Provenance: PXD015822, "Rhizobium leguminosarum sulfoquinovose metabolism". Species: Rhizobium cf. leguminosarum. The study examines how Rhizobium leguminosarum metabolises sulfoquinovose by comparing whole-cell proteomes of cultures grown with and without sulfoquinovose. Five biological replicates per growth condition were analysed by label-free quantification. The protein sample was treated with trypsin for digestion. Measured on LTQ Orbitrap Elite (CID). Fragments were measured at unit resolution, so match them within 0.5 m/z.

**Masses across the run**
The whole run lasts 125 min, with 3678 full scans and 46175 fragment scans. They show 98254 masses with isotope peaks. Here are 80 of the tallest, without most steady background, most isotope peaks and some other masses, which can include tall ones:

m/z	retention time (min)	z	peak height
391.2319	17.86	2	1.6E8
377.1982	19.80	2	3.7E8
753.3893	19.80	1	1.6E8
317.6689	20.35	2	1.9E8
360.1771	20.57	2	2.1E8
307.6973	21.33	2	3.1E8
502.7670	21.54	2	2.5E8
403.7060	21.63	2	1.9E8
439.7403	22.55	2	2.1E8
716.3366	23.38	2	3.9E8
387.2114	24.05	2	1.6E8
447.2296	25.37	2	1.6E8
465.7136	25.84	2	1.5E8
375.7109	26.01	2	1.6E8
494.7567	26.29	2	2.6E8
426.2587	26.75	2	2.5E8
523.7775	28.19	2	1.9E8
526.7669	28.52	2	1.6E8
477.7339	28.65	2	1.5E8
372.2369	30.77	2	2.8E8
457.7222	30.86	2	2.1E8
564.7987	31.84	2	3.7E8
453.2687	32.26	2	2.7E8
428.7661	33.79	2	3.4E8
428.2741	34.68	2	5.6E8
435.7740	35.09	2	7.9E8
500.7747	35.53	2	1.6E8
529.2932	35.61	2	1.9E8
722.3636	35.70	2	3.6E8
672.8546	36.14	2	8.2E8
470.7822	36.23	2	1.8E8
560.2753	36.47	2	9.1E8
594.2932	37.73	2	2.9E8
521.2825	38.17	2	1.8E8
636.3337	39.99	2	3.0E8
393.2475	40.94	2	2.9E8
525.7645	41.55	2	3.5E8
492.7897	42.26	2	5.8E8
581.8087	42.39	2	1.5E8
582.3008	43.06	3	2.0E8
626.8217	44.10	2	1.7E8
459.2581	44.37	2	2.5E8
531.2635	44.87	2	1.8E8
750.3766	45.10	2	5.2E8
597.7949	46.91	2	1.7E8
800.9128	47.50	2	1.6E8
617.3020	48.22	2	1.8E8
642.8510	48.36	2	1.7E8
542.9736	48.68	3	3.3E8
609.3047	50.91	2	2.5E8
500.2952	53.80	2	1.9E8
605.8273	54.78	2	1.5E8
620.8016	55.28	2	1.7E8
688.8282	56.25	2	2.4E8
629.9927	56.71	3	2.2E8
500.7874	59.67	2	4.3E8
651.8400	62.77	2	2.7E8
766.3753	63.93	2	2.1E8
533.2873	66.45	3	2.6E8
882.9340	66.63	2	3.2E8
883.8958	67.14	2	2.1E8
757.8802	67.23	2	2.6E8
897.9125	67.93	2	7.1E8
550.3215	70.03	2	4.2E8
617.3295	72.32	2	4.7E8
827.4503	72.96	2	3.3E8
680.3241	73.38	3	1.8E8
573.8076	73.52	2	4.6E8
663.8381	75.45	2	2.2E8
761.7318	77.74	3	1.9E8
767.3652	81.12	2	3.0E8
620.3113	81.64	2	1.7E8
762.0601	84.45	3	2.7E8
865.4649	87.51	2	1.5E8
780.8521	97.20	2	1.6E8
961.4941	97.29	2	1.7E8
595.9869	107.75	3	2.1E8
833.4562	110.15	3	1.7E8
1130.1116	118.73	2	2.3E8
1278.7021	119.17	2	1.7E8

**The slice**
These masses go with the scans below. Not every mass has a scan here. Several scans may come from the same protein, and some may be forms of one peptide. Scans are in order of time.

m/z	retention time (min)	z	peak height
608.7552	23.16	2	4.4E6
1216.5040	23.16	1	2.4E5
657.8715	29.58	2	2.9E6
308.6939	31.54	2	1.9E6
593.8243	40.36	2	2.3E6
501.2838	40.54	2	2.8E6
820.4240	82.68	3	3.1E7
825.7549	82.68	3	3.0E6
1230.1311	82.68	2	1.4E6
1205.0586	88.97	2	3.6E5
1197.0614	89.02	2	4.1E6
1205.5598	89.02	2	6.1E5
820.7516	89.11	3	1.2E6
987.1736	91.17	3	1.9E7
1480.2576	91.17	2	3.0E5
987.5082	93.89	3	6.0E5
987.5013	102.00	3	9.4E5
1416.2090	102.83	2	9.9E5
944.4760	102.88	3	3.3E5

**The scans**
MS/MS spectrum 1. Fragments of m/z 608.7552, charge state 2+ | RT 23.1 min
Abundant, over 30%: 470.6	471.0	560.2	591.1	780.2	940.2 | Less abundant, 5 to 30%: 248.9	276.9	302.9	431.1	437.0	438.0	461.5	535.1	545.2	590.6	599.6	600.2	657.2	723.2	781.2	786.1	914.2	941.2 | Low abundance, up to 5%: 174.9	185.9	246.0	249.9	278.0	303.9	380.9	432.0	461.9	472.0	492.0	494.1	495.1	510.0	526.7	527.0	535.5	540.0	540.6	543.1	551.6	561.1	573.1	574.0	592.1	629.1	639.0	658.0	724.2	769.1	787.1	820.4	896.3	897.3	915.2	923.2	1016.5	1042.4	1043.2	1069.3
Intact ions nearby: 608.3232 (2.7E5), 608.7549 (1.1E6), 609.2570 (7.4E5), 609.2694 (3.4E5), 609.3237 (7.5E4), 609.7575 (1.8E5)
Ranking:
* FEC[Carbamidomethyl]GYEQGAR (99%)
Protein: BMP family ABC transporter substrate-binding protein (DLJ82_3182, A0A2Z4YL06, Rhizobium leguminosarum)
Peak annotations:
mz,ion
470.6,y8^2
940.2,y8
780.2,y7
560.2,y5
941.2,y8 13C
437.0,b3
276.9,b2
781.2,y7 13C
431.1,y4
248.9,a2
723.2,y6
302.9,y3
599.6,prec-H2O^2
657.2,b5
786.1,b6
914.2,b7
438.0,b3 13C
535.1,y9^2
494.1,b4
561.1,y5 13C
787.1,b6 13C
923.2,y8-NH3
724.2,y6 13C
1042.4,b9
915.2,b7 13C
629.1,a5
174.9,y1
897.3,b7-NH3
896.3,b7-H2O
432.0,y4 13C
1043.2,b9 13C
246.0,y2
658.0,b5 13C

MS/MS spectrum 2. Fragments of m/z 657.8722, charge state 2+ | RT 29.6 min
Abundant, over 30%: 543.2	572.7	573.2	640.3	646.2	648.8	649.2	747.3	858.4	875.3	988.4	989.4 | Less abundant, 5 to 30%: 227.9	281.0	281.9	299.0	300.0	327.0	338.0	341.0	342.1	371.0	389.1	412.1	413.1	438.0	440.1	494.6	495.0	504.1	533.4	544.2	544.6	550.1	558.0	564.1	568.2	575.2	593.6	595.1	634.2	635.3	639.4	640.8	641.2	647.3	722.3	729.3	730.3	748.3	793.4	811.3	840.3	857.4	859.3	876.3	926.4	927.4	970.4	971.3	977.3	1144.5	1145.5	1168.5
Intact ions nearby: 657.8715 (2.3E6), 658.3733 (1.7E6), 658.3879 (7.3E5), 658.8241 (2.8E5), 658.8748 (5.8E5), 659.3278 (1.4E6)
Ranking:
* GLGVLQTAADNKK (99%)
Protein: BMP family ABC transporter substrate-binding protein (DLJ82_3182, A0A2Z4YL06, Rhizobium leguminosarum)
Peak annotations:
mz,ion
988.4,y9
572.7,y11^2
747.3,y7
648.8,prec-H2O^2
989.4,y9 13C
875.3,y8
646.2,y6
575.2,y5
389.1,y3
494.6,y9^2
299.0,a4
876.3,y8 13C
412.1,a5
748.3,y7 13C
504.1,y4
926.4,b10
327.0,b4
440.1,b5
227.9,b3
438.0,y8^2
1168.5,b12
927.4,b10 13C
730.3,y7-NH3
568.2,b6
647.3,y6 13C
970.4,y9-H2O
793.4,b9-H2O
811.3,b9
729.3,y7-H2O
1144.5,y11
550.1,b6-H2O
722.3,b8-H2O

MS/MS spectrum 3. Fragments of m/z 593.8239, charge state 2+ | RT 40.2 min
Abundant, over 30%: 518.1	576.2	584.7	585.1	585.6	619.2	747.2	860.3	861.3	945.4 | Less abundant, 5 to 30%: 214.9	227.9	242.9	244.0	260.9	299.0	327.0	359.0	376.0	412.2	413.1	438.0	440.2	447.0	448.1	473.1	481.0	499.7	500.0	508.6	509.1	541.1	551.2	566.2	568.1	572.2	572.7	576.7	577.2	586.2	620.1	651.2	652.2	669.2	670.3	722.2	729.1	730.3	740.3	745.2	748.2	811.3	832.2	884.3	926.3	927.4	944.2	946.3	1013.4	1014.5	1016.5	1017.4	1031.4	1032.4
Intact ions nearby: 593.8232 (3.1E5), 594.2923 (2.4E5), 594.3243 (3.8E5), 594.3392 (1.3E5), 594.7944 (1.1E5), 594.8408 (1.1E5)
Against scan 2, this peptide measures about 128.10 Da lighter. Recurring here: scan 2's b3, b4, b5, b6, b9 and b10. Moved by the same mass: scan 2's y3 to 260.9 (y2 here), y4 to 376.0 (y3 here), y5 to 447.0 (y4 here), y6 to 518.1 (y5 here), y7 to 619.2 (y6 here).
Ranking:
* GLGVLQTAADNK (99%)
Protein: BMP family ABC transporter substrate-binding protein (DLJ82_3182, A0A2Z4YL06, Rhizobium leguminosarum)
Peak annotations:
mz,ion
860.3,y8
585.1,prec-H2O^2
585.6,prec-NH3^2
747.2,y7
861.3,y8 13C
619.2,y6
518.1,y5
299.0,a4
447.0,y4
440.2,b5
327.0,b4
412.2,a5
926.3,b10
260.9,y2
748.2,y7 13C
1016.5,y10
242.9,y2-H2O
376.0,y3
508.6,y10^2
811.3,b9
568.1,b6
740.3,b8
620.1,y6 13C
1017.4,y10 13C
651.2,b7-H2O
448.1,y4 13C
227.9,b3
551.2,b6-NH3
927.4,b10 13C
359.0,y3-NH3
669.2,b7
722.2,b8-H2O

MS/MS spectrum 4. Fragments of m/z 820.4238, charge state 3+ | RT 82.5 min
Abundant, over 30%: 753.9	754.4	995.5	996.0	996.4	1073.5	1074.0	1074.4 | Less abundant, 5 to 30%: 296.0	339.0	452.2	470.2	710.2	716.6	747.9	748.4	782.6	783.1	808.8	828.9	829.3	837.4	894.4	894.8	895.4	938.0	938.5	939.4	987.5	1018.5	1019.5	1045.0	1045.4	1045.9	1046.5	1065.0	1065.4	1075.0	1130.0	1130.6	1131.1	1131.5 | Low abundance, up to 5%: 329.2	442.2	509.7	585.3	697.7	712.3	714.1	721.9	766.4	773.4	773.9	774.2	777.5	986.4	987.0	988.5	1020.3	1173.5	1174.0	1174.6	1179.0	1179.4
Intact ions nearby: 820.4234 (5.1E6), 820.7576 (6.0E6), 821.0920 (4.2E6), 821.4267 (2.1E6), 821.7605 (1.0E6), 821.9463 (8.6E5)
Ranking:
* LSIGVDSNQNYLHPGSVLTSMVK (99%)
Protein: BMP family ABC transporter substrate-binding protein (DLJ82_3182, A0A2Z4YL06, Rhizobium leguminosarum)
Peak annotations:
mz,ion
996.0,y18^2
1073.5,y20^2
753.9,y21^3
1045.4,y19^2
938.0,y17^2
1130.6,y21^2
894.8,y16^2
1018.5,y10
1019.5,y10 13C
716.6,y13^2
837.4,y15^2
470.2,b5
773.4,y14^2
585.3,b6
777.5,y7

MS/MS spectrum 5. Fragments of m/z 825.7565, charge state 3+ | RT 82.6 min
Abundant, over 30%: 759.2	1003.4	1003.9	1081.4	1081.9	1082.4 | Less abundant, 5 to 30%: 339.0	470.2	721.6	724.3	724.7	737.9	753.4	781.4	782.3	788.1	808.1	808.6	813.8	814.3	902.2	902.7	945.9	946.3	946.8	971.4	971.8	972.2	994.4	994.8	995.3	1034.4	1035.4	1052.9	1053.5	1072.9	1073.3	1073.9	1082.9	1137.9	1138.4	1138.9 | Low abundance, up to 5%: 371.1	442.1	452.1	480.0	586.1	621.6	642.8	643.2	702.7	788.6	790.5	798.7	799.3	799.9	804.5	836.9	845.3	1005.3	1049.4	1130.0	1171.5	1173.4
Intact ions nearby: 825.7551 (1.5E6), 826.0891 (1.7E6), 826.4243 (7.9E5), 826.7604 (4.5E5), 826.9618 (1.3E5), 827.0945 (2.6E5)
Relative to scan 4, the neutral mass is about 16.00 Da heavier. Shared peaks include scan 4's b5. Moved by the same mass, divided by the ion's charge: scan 4's y10 to 1034.4, y13^2 to 724.3, y14^2 to 781.4, y16^2 to 902.7, y17^2 to 946.3.
Ranking:
* LSIGVDSNQNYLHPGSVLTSM[Oxidation]VK (98%)
Protein: BMP family ABC transporter substrate-binding protein (DLJ82_3182, A0A2Z4YL06, Rhizobium leguminosarum)
Peak annotations:
mz,ion
1003.9,y18^2
759.2,y21^3
1081.9,y20^2
946.3,y17^2
1053.5,y19^2
1034.4,y10
721.6,b13^2 or y20^3
1138.4,y21^2
902.7,y16^2
1035.4,y10 13C
781.4,y14^2
724.3,y13^2
470.2,b5
371.1,b4
1171.5,y11

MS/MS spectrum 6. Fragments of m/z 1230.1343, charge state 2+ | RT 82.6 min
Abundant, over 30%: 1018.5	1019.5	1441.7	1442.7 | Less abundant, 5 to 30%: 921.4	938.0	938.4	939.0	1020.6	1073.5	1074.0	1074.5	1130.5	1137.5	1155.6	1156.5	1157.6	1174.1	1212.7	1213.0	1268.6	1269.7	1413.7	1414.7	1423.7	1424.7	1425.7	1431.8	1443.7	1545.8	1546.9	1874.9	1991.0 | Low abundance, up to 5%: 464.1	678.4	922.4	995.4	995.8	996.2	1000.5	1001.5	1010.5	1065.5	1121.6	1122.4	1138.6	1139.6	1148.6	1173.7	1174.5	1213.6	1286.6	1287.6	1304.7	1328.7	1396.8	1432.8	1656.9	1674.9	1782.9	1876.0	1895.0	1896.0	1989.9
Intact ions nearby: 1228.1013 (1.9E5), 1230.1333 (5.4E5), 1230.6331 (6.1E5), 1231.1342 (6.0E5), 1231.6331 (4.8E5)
Same neutral mass as scan 4, at another charge and at about the same time. The peaks in common include scan 4's y10, y17^2, y20^2 and y21^2.
Ranking:
* LSIGVDSNQNYLHPGSVLTSMVK (99%)
Protein: BMP family ABC transporter substrate-binding protein (DLJ82_3182, A0A2Z4YL06, Rhizobium leguminosarum)
Peak annotations:
mz,ion
1018.5,y10
1441.7,b13
1019.5,y10 13C
1442.7,b13 13C
1155.6,y11
1156.5,y11 13C
938.0,y17^2
1424.7,b13-NH3
1268.6,y12
1130.5,y21^2
1413.7,y13-H2O or a13
1269.7,y12 13C
1073.5,y20^2
1423.7,b13-H2O
1431.8,y13
1545.8,y14
1546.9,y14 13C
1425.7,b13-NH3 13C
1137.5,y11-H2O
1874.9,y17
921.4,y9
1991.0,y18 13C
1174.5,b11-NH3
1432.8,y13 13C
464.1,y4
678.4,y6
1895.0,b18
1989.9,y18
1876.0,y17 13C
1010.5,b10-H2O
1286.6,b12-H2O
1304.7,b12
922.4,y9 13C
1656.9,y15-NH3
1896.0,b18 13C

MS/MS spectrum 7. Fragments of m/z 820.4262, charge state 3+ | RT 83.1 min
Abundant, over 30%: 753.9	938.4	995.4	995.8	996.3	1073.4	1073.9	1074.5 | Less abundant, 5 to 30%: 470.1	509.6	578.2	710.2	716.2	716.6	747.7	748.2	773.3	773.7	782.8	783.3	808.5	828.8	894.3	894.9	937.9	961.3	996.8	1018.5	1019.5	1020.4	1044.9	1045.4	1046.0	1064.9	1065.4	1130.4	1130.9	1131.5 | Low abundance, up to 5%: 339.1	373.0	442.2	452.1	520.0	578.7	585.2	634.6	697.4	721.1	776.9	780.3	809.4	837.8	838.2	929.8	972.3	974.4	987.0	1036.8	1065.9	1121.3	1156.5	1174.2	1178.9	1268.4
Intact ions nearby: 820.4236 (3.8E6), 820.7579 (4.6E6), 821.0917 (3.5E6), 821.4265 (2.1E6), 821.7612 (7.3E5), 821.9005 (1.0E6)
Same neutral mass as scan 6, in a different charge state and at about the same time. Shared peaks include scan 6's y10, y17^2, y20^2 and y21^2.
Ranking:
* LSIGVDSNQNYLHPGSVLTSMVK (99%)
Protein: BMP family ABC transporter substrate-binding protein (DLJ82_3182, A0A2Z4YL06, Rhizobium leguminosarum)
Peak annotations:
mz,ion
995.8,y18^2
1073.9,y20^2
753.9,y21^3
938.4,y17^2
1045.4,y19^2
1130.4,y21^2
1018.5,y10
894.9,y16^2
773.7,y14^2
716.6,y13^2
1019.5,y10 13C
782.8,y22^3

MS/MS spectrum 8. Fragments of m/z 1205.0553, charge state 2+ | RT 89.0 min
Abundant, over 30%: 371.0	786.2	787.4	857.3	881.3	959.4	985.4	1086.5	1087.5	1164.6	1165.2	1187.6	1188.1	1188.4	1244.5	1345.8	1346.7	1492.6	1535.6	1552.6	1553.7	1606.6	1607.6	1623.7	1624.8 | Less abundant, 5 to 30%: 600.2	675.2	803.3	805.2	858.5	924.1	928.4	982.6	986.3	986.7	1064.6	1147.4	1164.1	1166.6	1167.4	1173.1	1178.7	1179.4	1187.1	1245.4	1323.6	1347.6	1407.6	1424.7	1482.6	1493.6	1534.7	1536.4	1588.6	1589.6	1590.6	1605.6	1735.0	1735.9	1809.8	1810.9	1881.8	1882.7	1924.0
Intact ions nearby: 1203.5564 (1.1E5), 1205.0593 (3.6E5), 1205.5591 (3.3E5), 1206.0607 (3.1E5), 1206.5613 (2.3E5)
Ranking:
* ADIEVFQNM[Oxidation]TGTTGAAWNDPVR (99%)
Protein: BMP family ABC transporter substrate-binding protein (DLJ82_3182, A0A2Z4YL06, Rhizobium leguminosarum)
Peak annotations:
mz,ion
985.4,y9
786.2,y6 or b7-NH3
1086.5,y10
1187.6,y11
1244.5,y12
857.3,y7
1607.6,y15 13C
1552.6,b15
1606.6,y15
1345.8,y13
1623.7,b16
1087.5,y10 13C
1624.8,b16 13C
1553.7,b15 13C
1346.7,y13 13C
1535.6,b15-NH3
1492.6,y14
371.0,y3
1245.4,y12 13C
1809.8,b17
1881.8,y17
986.3,y9 13C
858.5,y7 13C
1882.7,y17 13C
1147.4,b10-H2O
1424.7,b13
675.2,b6
1407.6,b13-NH3
600.2,y5
928.4,y8
1534.7,b15-H2O
1064.6,b9
803.3,b7
1589.6,y15-H2O 13C
1810.9,b17 13C
1588.6,y15-H2O
1323.6,b12
1605.6,b16-H2O
1493.6,y14 13C

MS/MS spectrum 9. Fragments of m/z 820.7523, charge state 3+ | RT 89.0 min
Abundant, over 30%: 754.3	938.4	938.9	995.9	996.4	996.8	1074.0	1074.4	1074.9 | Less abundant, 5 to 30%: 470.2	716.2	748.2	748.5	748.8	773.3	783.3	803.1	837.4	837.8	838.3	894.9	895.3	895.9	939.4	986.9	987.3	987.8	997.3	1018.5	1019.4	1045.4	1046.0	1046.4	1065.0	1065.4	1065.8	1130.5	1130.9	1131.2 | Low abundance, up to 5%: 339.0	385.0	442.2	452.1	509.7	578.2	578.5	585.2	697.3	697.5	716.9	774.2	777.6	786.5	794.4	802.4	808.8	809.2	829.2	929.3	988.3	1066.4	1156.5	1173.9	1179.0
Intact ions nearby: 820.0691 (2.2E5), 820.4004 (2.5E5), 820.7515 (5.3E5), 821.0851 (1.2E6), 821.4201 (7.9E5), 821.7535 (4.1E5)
Ranking:
* LSIGVDSNQN[Deamidated]YLHPGSVLTSMVK (40%)
* LSIGVDSN[Deamidated]QNYLHPGSVLTSMVK (35%)
* LSIGVDSNQ[Deamidated]NYLHPGSVLTSMVK (20%)
Protein: BMP family ABC transporter substrate-binding protein (DLJ82_3182, A0A2Z4YL06, Rhizobium leguminosarum)
Peak annotations (best match):
mz,ion
996.4,y18^2
1074.4,y20^2
754.3,y21^3
938.4,y17^2
895.3,y16^2
1046.0,y19^2
837.8,y15^2
1018.5,y10
1130.5,y21^2
783.3,y22^3
1019.4,y10 13C
470.2,b5
585.2,b6
578.5,y11^2
786.5,b8

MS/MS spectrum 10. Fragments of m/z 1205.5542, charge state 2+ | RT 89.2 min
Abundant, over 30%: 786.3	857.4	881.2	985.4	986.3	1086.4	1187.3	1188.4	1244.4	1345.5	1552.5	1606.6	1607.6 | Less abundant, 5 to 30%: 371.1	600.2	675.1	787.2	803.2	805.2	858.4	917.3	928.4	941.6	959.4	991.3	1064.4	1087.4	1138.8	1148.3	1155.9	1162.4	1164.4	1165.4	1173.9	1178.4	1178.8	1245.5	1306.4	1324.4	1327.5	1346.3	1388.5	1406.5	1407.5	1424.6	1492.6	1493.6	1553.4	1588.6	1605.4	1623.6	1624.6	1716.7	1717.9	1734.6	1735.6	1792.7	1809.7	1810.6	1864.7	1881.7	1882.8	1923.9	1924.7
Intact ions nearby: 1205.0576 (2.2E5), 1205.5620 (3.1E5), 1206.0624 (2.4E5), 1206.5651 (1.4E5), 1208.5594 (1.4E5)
Ranking:
* ADIEVFQNM[Oxidation]TGTTGAAWNDPVR at M+1 (65%)
* ADIEVFQN[Deamidated]M[Oxidation]TGTTGAAWNDPVR (25%)
Protein: BMP family ABC transporter substrate-binding protein (DLJ82_3182, A0A2Z4YL06, Rhizobium leguminosarum)
Peak annotations (best match):
mz,ion
1187.3,y11
1606.6,y15
857.4,y7
985.4,y9
786.3,y6
1244.4,y12
1345.5,y13
1607.6,y15 13C
986.3,y9 13C
1188.4,y11 13C
1086.4,y10
1552.5,b15
1245.5,y12 13C
371.1,y3
600.2,y5
1734.6,y16
1623.6,b16
1624.6,b16 13C
1881.7,y17
1882.8,y17 13C
1087.4,y10 13C
858.4,y7 13C
1165.4,b10
1346.3,y13 13C
1064.4,b9
1406.5,b13-H2O
928.4,y8
941.6,y17^2
1306.4,b12-NH3
1327.5,y13-H2O
787.2,y6 13C
991.3,y18^2
1588.6,y15-H2O
1735.6,y16 13C
1492.6,y14
1553.4,b15 13C
1809.7,b17
803.2,b7
1148.3,b10-NH3
1716.7,y16-H2O
917.3,b8
1424.6,b13
675.1,b6
1792.7,b17-NH3
1810.6,b17 13C
1717.9,y16-H2O 13C
1864.7,y17-NH3

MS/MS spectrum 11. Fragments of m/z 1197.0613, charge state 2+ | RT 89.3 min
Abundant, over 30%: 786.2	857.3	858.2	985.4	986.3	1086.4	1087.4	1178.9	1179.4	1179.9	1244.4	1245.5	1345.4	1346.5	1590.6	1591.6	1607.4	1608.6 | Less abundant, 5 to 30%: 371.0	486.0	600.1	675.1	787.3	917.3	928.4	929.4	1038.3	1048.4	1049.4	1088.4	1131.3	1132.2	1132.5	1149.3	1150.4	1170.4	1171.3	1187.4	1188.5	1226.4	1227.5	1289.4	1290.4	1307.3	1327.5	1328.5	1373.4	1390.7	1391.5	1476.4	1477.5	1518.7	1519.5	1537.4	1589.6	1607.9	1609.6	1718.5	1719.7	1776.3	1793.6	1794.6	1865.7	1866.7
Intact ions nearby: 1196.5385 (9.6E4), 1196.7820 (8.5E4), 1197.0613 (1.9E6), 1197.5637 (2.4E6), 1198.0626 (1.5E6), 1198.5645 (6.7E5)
Relative to scan 8, the neutral mass is about 15.99 Da lighter. Shared peaks include that scan's y5, y7, y8, y9, y10, y11, y12 and y13. Shifted by that mass: scan 8's b9 to 1048.4, b12 to 1307.3, b17 to 1793.6, y14 to 1476.4, y15 to 1590.6.
Ranking:
* ADIEVFQNMTGTTGAAWNDPVR (99%)
Protein: BMP family ABC transporter substrate-binding protein (DLJ82_3182, A0A2Z4YL06, Rhizobium leguminosarum)
Peak annotations:
mz,ion
857.3,y7
786.2,y6
1590.6,y15
1244.4,y12
985.4,y9
1245.5,y12 13C
1086.4,y10
1591.6,y15 13C
1345.4,y13
1346.5,y13 13C
986.3,y9 13C
858.2,y7 13C
1087.4,y10 13C
1048.4,b9
787.3,y6 13C
371.0,y3
1307.3,b12
1149.3,b10
600.1,y5
1589.6,b16-H2O
1327.5,y13-H2O
928.4,y8
1866.7,y17 13C
1131.3,b10-H2O
1170.4,y11-NH3
1187.4,y11
1290.4,b12-NH3
1188.5,y11 13C
1132.2,b10-H2O 13C
1289.4,b12-H2O
1171.3,y11-NH3 13C
1718.5,y16
1150.4,b10 13C
1793.6,b17
1227.5,y12-NH3
1865.7,y17
1226.4,y12-H2O
1794.6,b17 13C
929.4,y8 13C
1476.4,y14
1038.3,y19-H2O^2
917.3,b8
1049.4,b9 13C
1719.7,y16 13C
486.0,y4
675.1,b6

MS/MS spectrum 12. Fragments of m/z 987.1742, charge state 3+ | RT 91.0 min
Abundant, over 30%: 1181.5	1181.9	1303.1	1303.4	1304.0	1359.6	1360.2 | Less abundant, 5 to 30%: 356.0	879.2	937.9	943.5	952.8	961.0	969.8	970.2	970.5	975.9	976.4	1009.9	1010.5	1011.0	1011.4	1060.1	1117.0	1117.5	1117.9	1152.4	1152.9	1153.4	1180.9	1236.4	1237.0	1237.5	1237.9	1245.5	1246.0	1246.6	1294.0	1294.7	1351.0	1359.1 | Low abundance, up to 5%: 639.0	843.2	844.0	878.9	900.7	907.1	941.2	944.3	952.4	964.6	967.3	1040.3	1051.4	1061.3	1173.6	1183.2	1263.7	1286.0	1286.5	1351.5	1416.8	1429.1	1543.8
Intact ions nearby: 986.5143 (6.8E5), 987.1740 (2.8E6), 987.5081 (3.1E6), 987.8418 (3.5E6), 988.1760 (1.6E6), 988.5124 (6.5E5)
Ranking:
* NQIDQGADVVYAAAGATGLGVLQTAADNKK (90%)
Protein: BMP family ABC transporter substrate-binding protein (DLJ82_3182, A0A2Z4YL06, Rhizobium leguminosarum)
Peak annotations:
mz,ion
1303.1,y27^2
1359.6,y28^2
1181.5,y25^2
1245.5,y26^2
1117.5,y23^2
1060.1,y22^2
1010.5,y21^2
961.0,y20^2
970.5,y9-H2O
1152.9,y24^2
879.2,y19^2
356.0,b3
1416.8,b14
1040.3,b10
1543.8,y16

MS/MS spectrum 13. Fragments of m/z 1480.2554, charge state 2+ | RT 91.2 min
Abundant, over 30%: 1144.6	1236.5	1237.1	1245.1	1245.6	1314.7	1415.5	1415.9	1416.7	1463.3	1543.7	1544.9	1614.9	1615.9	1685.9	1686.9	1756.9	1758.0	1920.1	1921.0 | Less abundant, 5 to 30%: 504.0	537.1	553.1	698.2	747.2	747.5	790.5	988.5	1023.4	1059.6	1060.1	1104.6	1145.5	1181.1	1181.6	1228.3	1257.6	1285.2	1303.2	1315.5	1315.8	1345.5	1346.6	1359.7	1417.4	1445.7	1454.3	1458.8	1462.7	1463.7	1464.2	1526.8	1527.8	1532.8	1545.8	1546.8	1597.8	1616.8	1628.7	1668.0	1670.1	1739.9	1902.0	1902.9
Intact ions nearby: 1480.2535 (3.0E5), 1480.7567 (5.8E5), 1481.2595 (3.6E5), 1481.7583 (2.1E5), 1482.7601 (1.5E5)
The same neutral mass as scan 12, at another charge and at about the same time. The peaks in common include that scan's b14, y16, y22^2, y25^2, y26^2 and y28^2.
Ranking:
* NQIDQGADVVYAAAGATGLGVLQTAADNKK (99%)
Protein: BMP family ABC transporter substrate-binding protein (DLJ82_3182, A0A2Z4YL06, Rhizobium leguminosarum)
Peak annotations:
mz,ion
1920.1,y20
1685.9,y18
1921.0,y20 13C
1686.9,y18 13C
1544.9,b16
1543.7,y16
1758.0,y19 13C
1614.9,y17
1615.9,y17 13C
1416.7,b14
1756.9,y19
1245.6,y26^2
1314.7,y13
1144.6,y11
1415.9,y14
988.5,y9
1526.8,y16-NH3 or b16-H2O
1145.5,y11 13C
1181.6,y25^2
1257.6,b12-NH3
1023.4,b10-NH3
1359.7,y28^2
1597.8,y17-NH3
1545.8,b16 13C
1628.7,b17-NH3
1315.5,y13 13C
1059.6,y22^2
1345.5,b13
1902.9,y20-H2O 13C
1346.6,b13 13C
747.5,y7
1902.0,y20-H2O
1739.9,y19-NH3
1668.0,y18-H2O
1445.7,a15

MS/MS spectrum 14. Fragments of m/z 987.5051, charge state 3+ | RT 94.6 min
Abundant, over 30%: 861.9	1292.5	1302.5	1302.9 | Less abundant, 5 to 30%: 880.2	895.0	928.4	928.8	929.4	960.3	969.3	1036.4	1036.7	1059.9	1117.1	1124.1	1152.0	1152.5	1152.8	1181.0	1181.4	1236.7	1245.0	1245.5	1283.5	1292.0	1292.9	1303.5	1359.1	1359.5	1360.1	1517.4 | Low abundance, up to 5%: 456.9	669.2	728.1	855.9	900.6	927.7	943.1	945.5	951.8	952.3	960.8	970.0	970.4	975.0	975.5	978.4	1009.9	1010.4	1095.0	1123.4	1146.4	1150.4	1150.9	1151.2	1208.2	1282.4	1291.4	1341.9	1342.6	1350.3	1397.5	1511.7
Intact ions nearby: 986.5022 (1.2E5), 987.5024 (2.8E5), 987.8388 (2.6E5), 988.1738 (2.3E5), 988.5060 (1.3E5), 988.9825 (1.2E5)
Ranking:
* N[Deamidated]QIDQGADVVYAAAGATGLGVLQTAADNKK (35%)
* NQIDQGADVVYAAAGATGLGVLQTAADNKK at M+1 (30%)
* NQ[Deamidated]IDQGADVVYAAAGATGLGVLQTAADNKK (10%)
Protein: BMP family ABC transporter substrate-binding protein (DLJ82_3182, A0A2Z4YL06, Rhizobium leguminosarum), if the peptide is right
Peak annotations (best match):
mz,ion
1302.5,y27^2
1359.5,y28^2
1181.4,y25^2
928.4,b20-H2O^2
1152.5,y24^2
1245.5,y26^2
1117.1,y23^2
960.8,y20^2

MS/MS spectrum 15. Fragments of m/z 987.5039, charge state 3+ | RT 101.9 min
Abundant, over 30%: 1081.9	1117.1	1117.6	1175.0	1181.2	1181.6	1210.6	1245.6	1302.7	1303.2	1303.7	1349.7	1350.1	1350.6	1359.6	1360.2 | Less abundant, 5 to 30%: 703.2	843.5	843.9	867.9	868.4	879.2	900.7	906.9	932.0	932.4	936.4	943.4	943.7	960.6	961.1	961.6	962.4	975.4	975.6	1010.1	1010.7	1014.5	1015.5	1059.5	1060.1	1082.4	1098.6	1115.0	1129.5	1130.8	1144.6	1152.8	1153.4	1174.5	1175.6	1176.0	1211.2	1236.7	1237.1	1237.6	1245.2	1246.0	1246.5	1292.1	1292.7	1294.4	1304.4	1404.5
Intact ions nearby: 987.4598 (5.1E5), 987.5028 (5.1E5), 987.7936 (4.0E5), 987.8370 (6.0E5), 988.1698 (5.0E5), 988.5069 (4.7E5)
Ranking:
* NQIDQGADVVYAAAGATGLGVLQTAADN[Deamidated]KK (30%)
* N[Deamidated]QIDQGADVVYAAAGATGLGVLQTAADNKK (15%)
* NQIDQGADVVYAAAGATGLGVLQ[Deamidated]TAADNKK (10%)
* NQIDQGADVVYAAAGATGLGVLQTAADNKK at M+1 (10%)
Protein: BMP family ABC transporter substrate-binding protein (DLJ82_3182, A0A2Z4YL06, Rhizobium leguminosarum), if the peptide is right
Peak annotations (best match):
mz,ion
1303.2,y27^2
1181.6,y25^2
1117.6,y23^2
1360.2,y28^2
1245.6,y26^2
1175.6,a11
1236.7,y26-H2O^2
1060.1,y22^2
961.1,y20^2
1010.7,y21^2
906.9,y28^3
1153.4,y24^2
843.9,y18^2

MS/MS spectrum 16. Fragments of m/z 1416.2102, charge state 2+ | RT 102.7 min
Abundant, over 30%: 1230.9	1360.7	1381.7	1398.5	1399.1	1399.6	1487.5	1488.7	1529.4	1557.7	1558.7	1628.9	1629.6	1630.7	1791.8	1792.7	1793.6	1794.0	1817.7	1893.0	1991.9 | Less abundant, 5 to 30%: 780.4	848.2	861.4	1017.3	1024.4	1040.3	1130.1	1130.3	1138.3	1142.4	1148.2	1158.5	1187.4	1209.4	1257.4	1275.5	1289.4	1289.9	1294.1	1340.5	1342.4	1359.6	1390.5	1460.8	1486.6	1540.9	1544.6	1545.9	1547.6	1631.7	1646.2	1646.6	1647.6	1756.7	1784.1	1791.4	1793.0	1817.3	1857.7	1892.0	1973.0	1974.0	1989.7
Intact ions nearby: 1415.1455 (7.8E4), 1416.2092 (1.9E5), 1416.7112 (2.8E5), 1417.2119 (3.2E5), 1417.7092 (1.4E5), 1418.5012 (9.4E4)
Relative to scan 13, this peptide measures about 128.09 Da lighter. Recurring here: that scan's b16. Moved by the same mass: scan 13's y17 to 1486.6 (y16 here), y18 to 1557.7 (y17 here), y19 to 1628.9 (y18 here), y20 to 1791.8 (y19 here).
Ranking:
* NQIDQGADVVYAAAGATGLGVLQTAADNK (90%)
Protein: BMP family ABC transporter substrate-binding protein (DLJ82_3182, A0A2Z4YL06, Rhizobium leguminosarum)
Peak annotations:
mz,ion
1557.7,y17
1791.8,y19
1792.7,y19 13C
1628.9,y18
1257.4,b12-NH3
1040.3,b10
1544.6,b16
1974.0,y21-NH3 13C
1973.0,y21-NH3
1486.6,y16

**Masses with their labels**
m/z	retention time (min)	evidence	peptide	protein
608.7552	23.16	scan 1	FEC[Carbamidomethyl]GYEQGAR	BMP family ABC transporter substrate-binding protein (A0A2Z4YL06)
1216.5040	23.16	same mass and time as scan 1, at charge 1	FEC[Carbamidomethyl]GYEQGAR	BMP family ABC transporter substrate-binding protein (A0A2Z4YL06)
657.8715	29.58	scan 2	GLGVLQTAADNKK	BMP family ABC transporter substrate-binding protein (A0A2Z4YL06)
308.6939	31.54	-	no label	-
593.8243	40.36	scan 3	GLGVLQTAADNK	BMP family ABC transporter substrate-binding protein (A0A2Z4YL06)
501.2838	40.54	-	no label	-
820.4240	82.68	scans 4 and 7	LSIGVDSNQNYLHPGSVLTSMVK	BMP family ABC transporter substrate-binding protein (A0A2Z4YL06)
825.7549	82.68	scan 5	LSIGVDSNQNYLHPGSVLTSM[Oxidation]VK	BMP family ABC transporter substrate-binding protein (A0A2Z4YL06)
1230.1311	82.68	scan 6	LSIGVDSNQNYLHPGSVLTSMVK	BMP family ABC transporter substrate-binding protein (A0A2Z4YL06)
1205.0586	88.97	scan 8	ADIEVFQNM[Oxidation]TGTTGAAWNDPVR	BMP family ABC transporter substrate-binding protein (A0A2Z4YL06)
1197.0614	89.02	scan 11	ADIEVFQNMTGTTGAAWNDPVR	BMP family ABC transporter substrate-binding protein (A0A2Z4YL06)
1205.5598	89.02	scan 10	ADIEVFQNM[Oxidation]TGTTGAAWNDPVR at M+1 (modification uncertain)	BMP family ABC transporter substrate-binding protein (A0A2Z4YL06)
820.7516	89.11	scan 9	LSIGVDSNQN[Deamidated]YLHPGSVLTSMVK (site uncertain)	BMP family ABC transporter substrate-binding protein (A0A2Z4YL06)
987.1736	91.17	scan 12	NQIDQGADVVYAAAGATGLGVLQTAADNKK	BMP family ABC transporter substrate-binding protein (A0A2Z4YL06)
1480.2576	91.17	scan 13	NQIDQGADVVYAAAGATGLGVLQTAADNKK	BMP family ABC transporter substrate-binding protein (A0A2Z4YL06)
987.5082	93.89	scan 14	N[Deamidated]QIDQGADVVYAAAGATGLGVLQTAADNKK (only a guess)	BMP family ABC transporter substrate-binding protein (A0A2Z4YL06), if the peptide is right
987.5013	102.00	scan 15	NQIDQGADVVYAAAGATGLGVLQTAADN[Deamidated]KK (only a guess)	BMP family ABC transporter substrate-binding protein (A0A2Z4YL06), if the peptide is right
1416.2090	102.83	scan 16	NQIDQGADVVYAAAGATGLGVLQTAADNK	BMP family ABC transporter substrate-binding protein (A0A2Z4YL06)
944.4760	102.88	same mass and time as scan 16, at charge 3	NQIDQGADVVYAAAGATGLGVLQTAADNK	BMP family ABC transporter substrate-binding protein (A0A2Z4YL06)

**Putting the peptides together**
- Scans 1, 2, 3, 4, 5, 6, 7, 8, 9, 10, 11, 12, 13 and 16: 7 peptides of BMP family ABC transporter substrate-binding protein (DLJ82_3182, A0A2Z4YL06, Rhizobium leguminosarum). These scans cover residues 160-169, 173-194 and 201-253 of its 330 residues. Scans 14 and 15 may belong here too.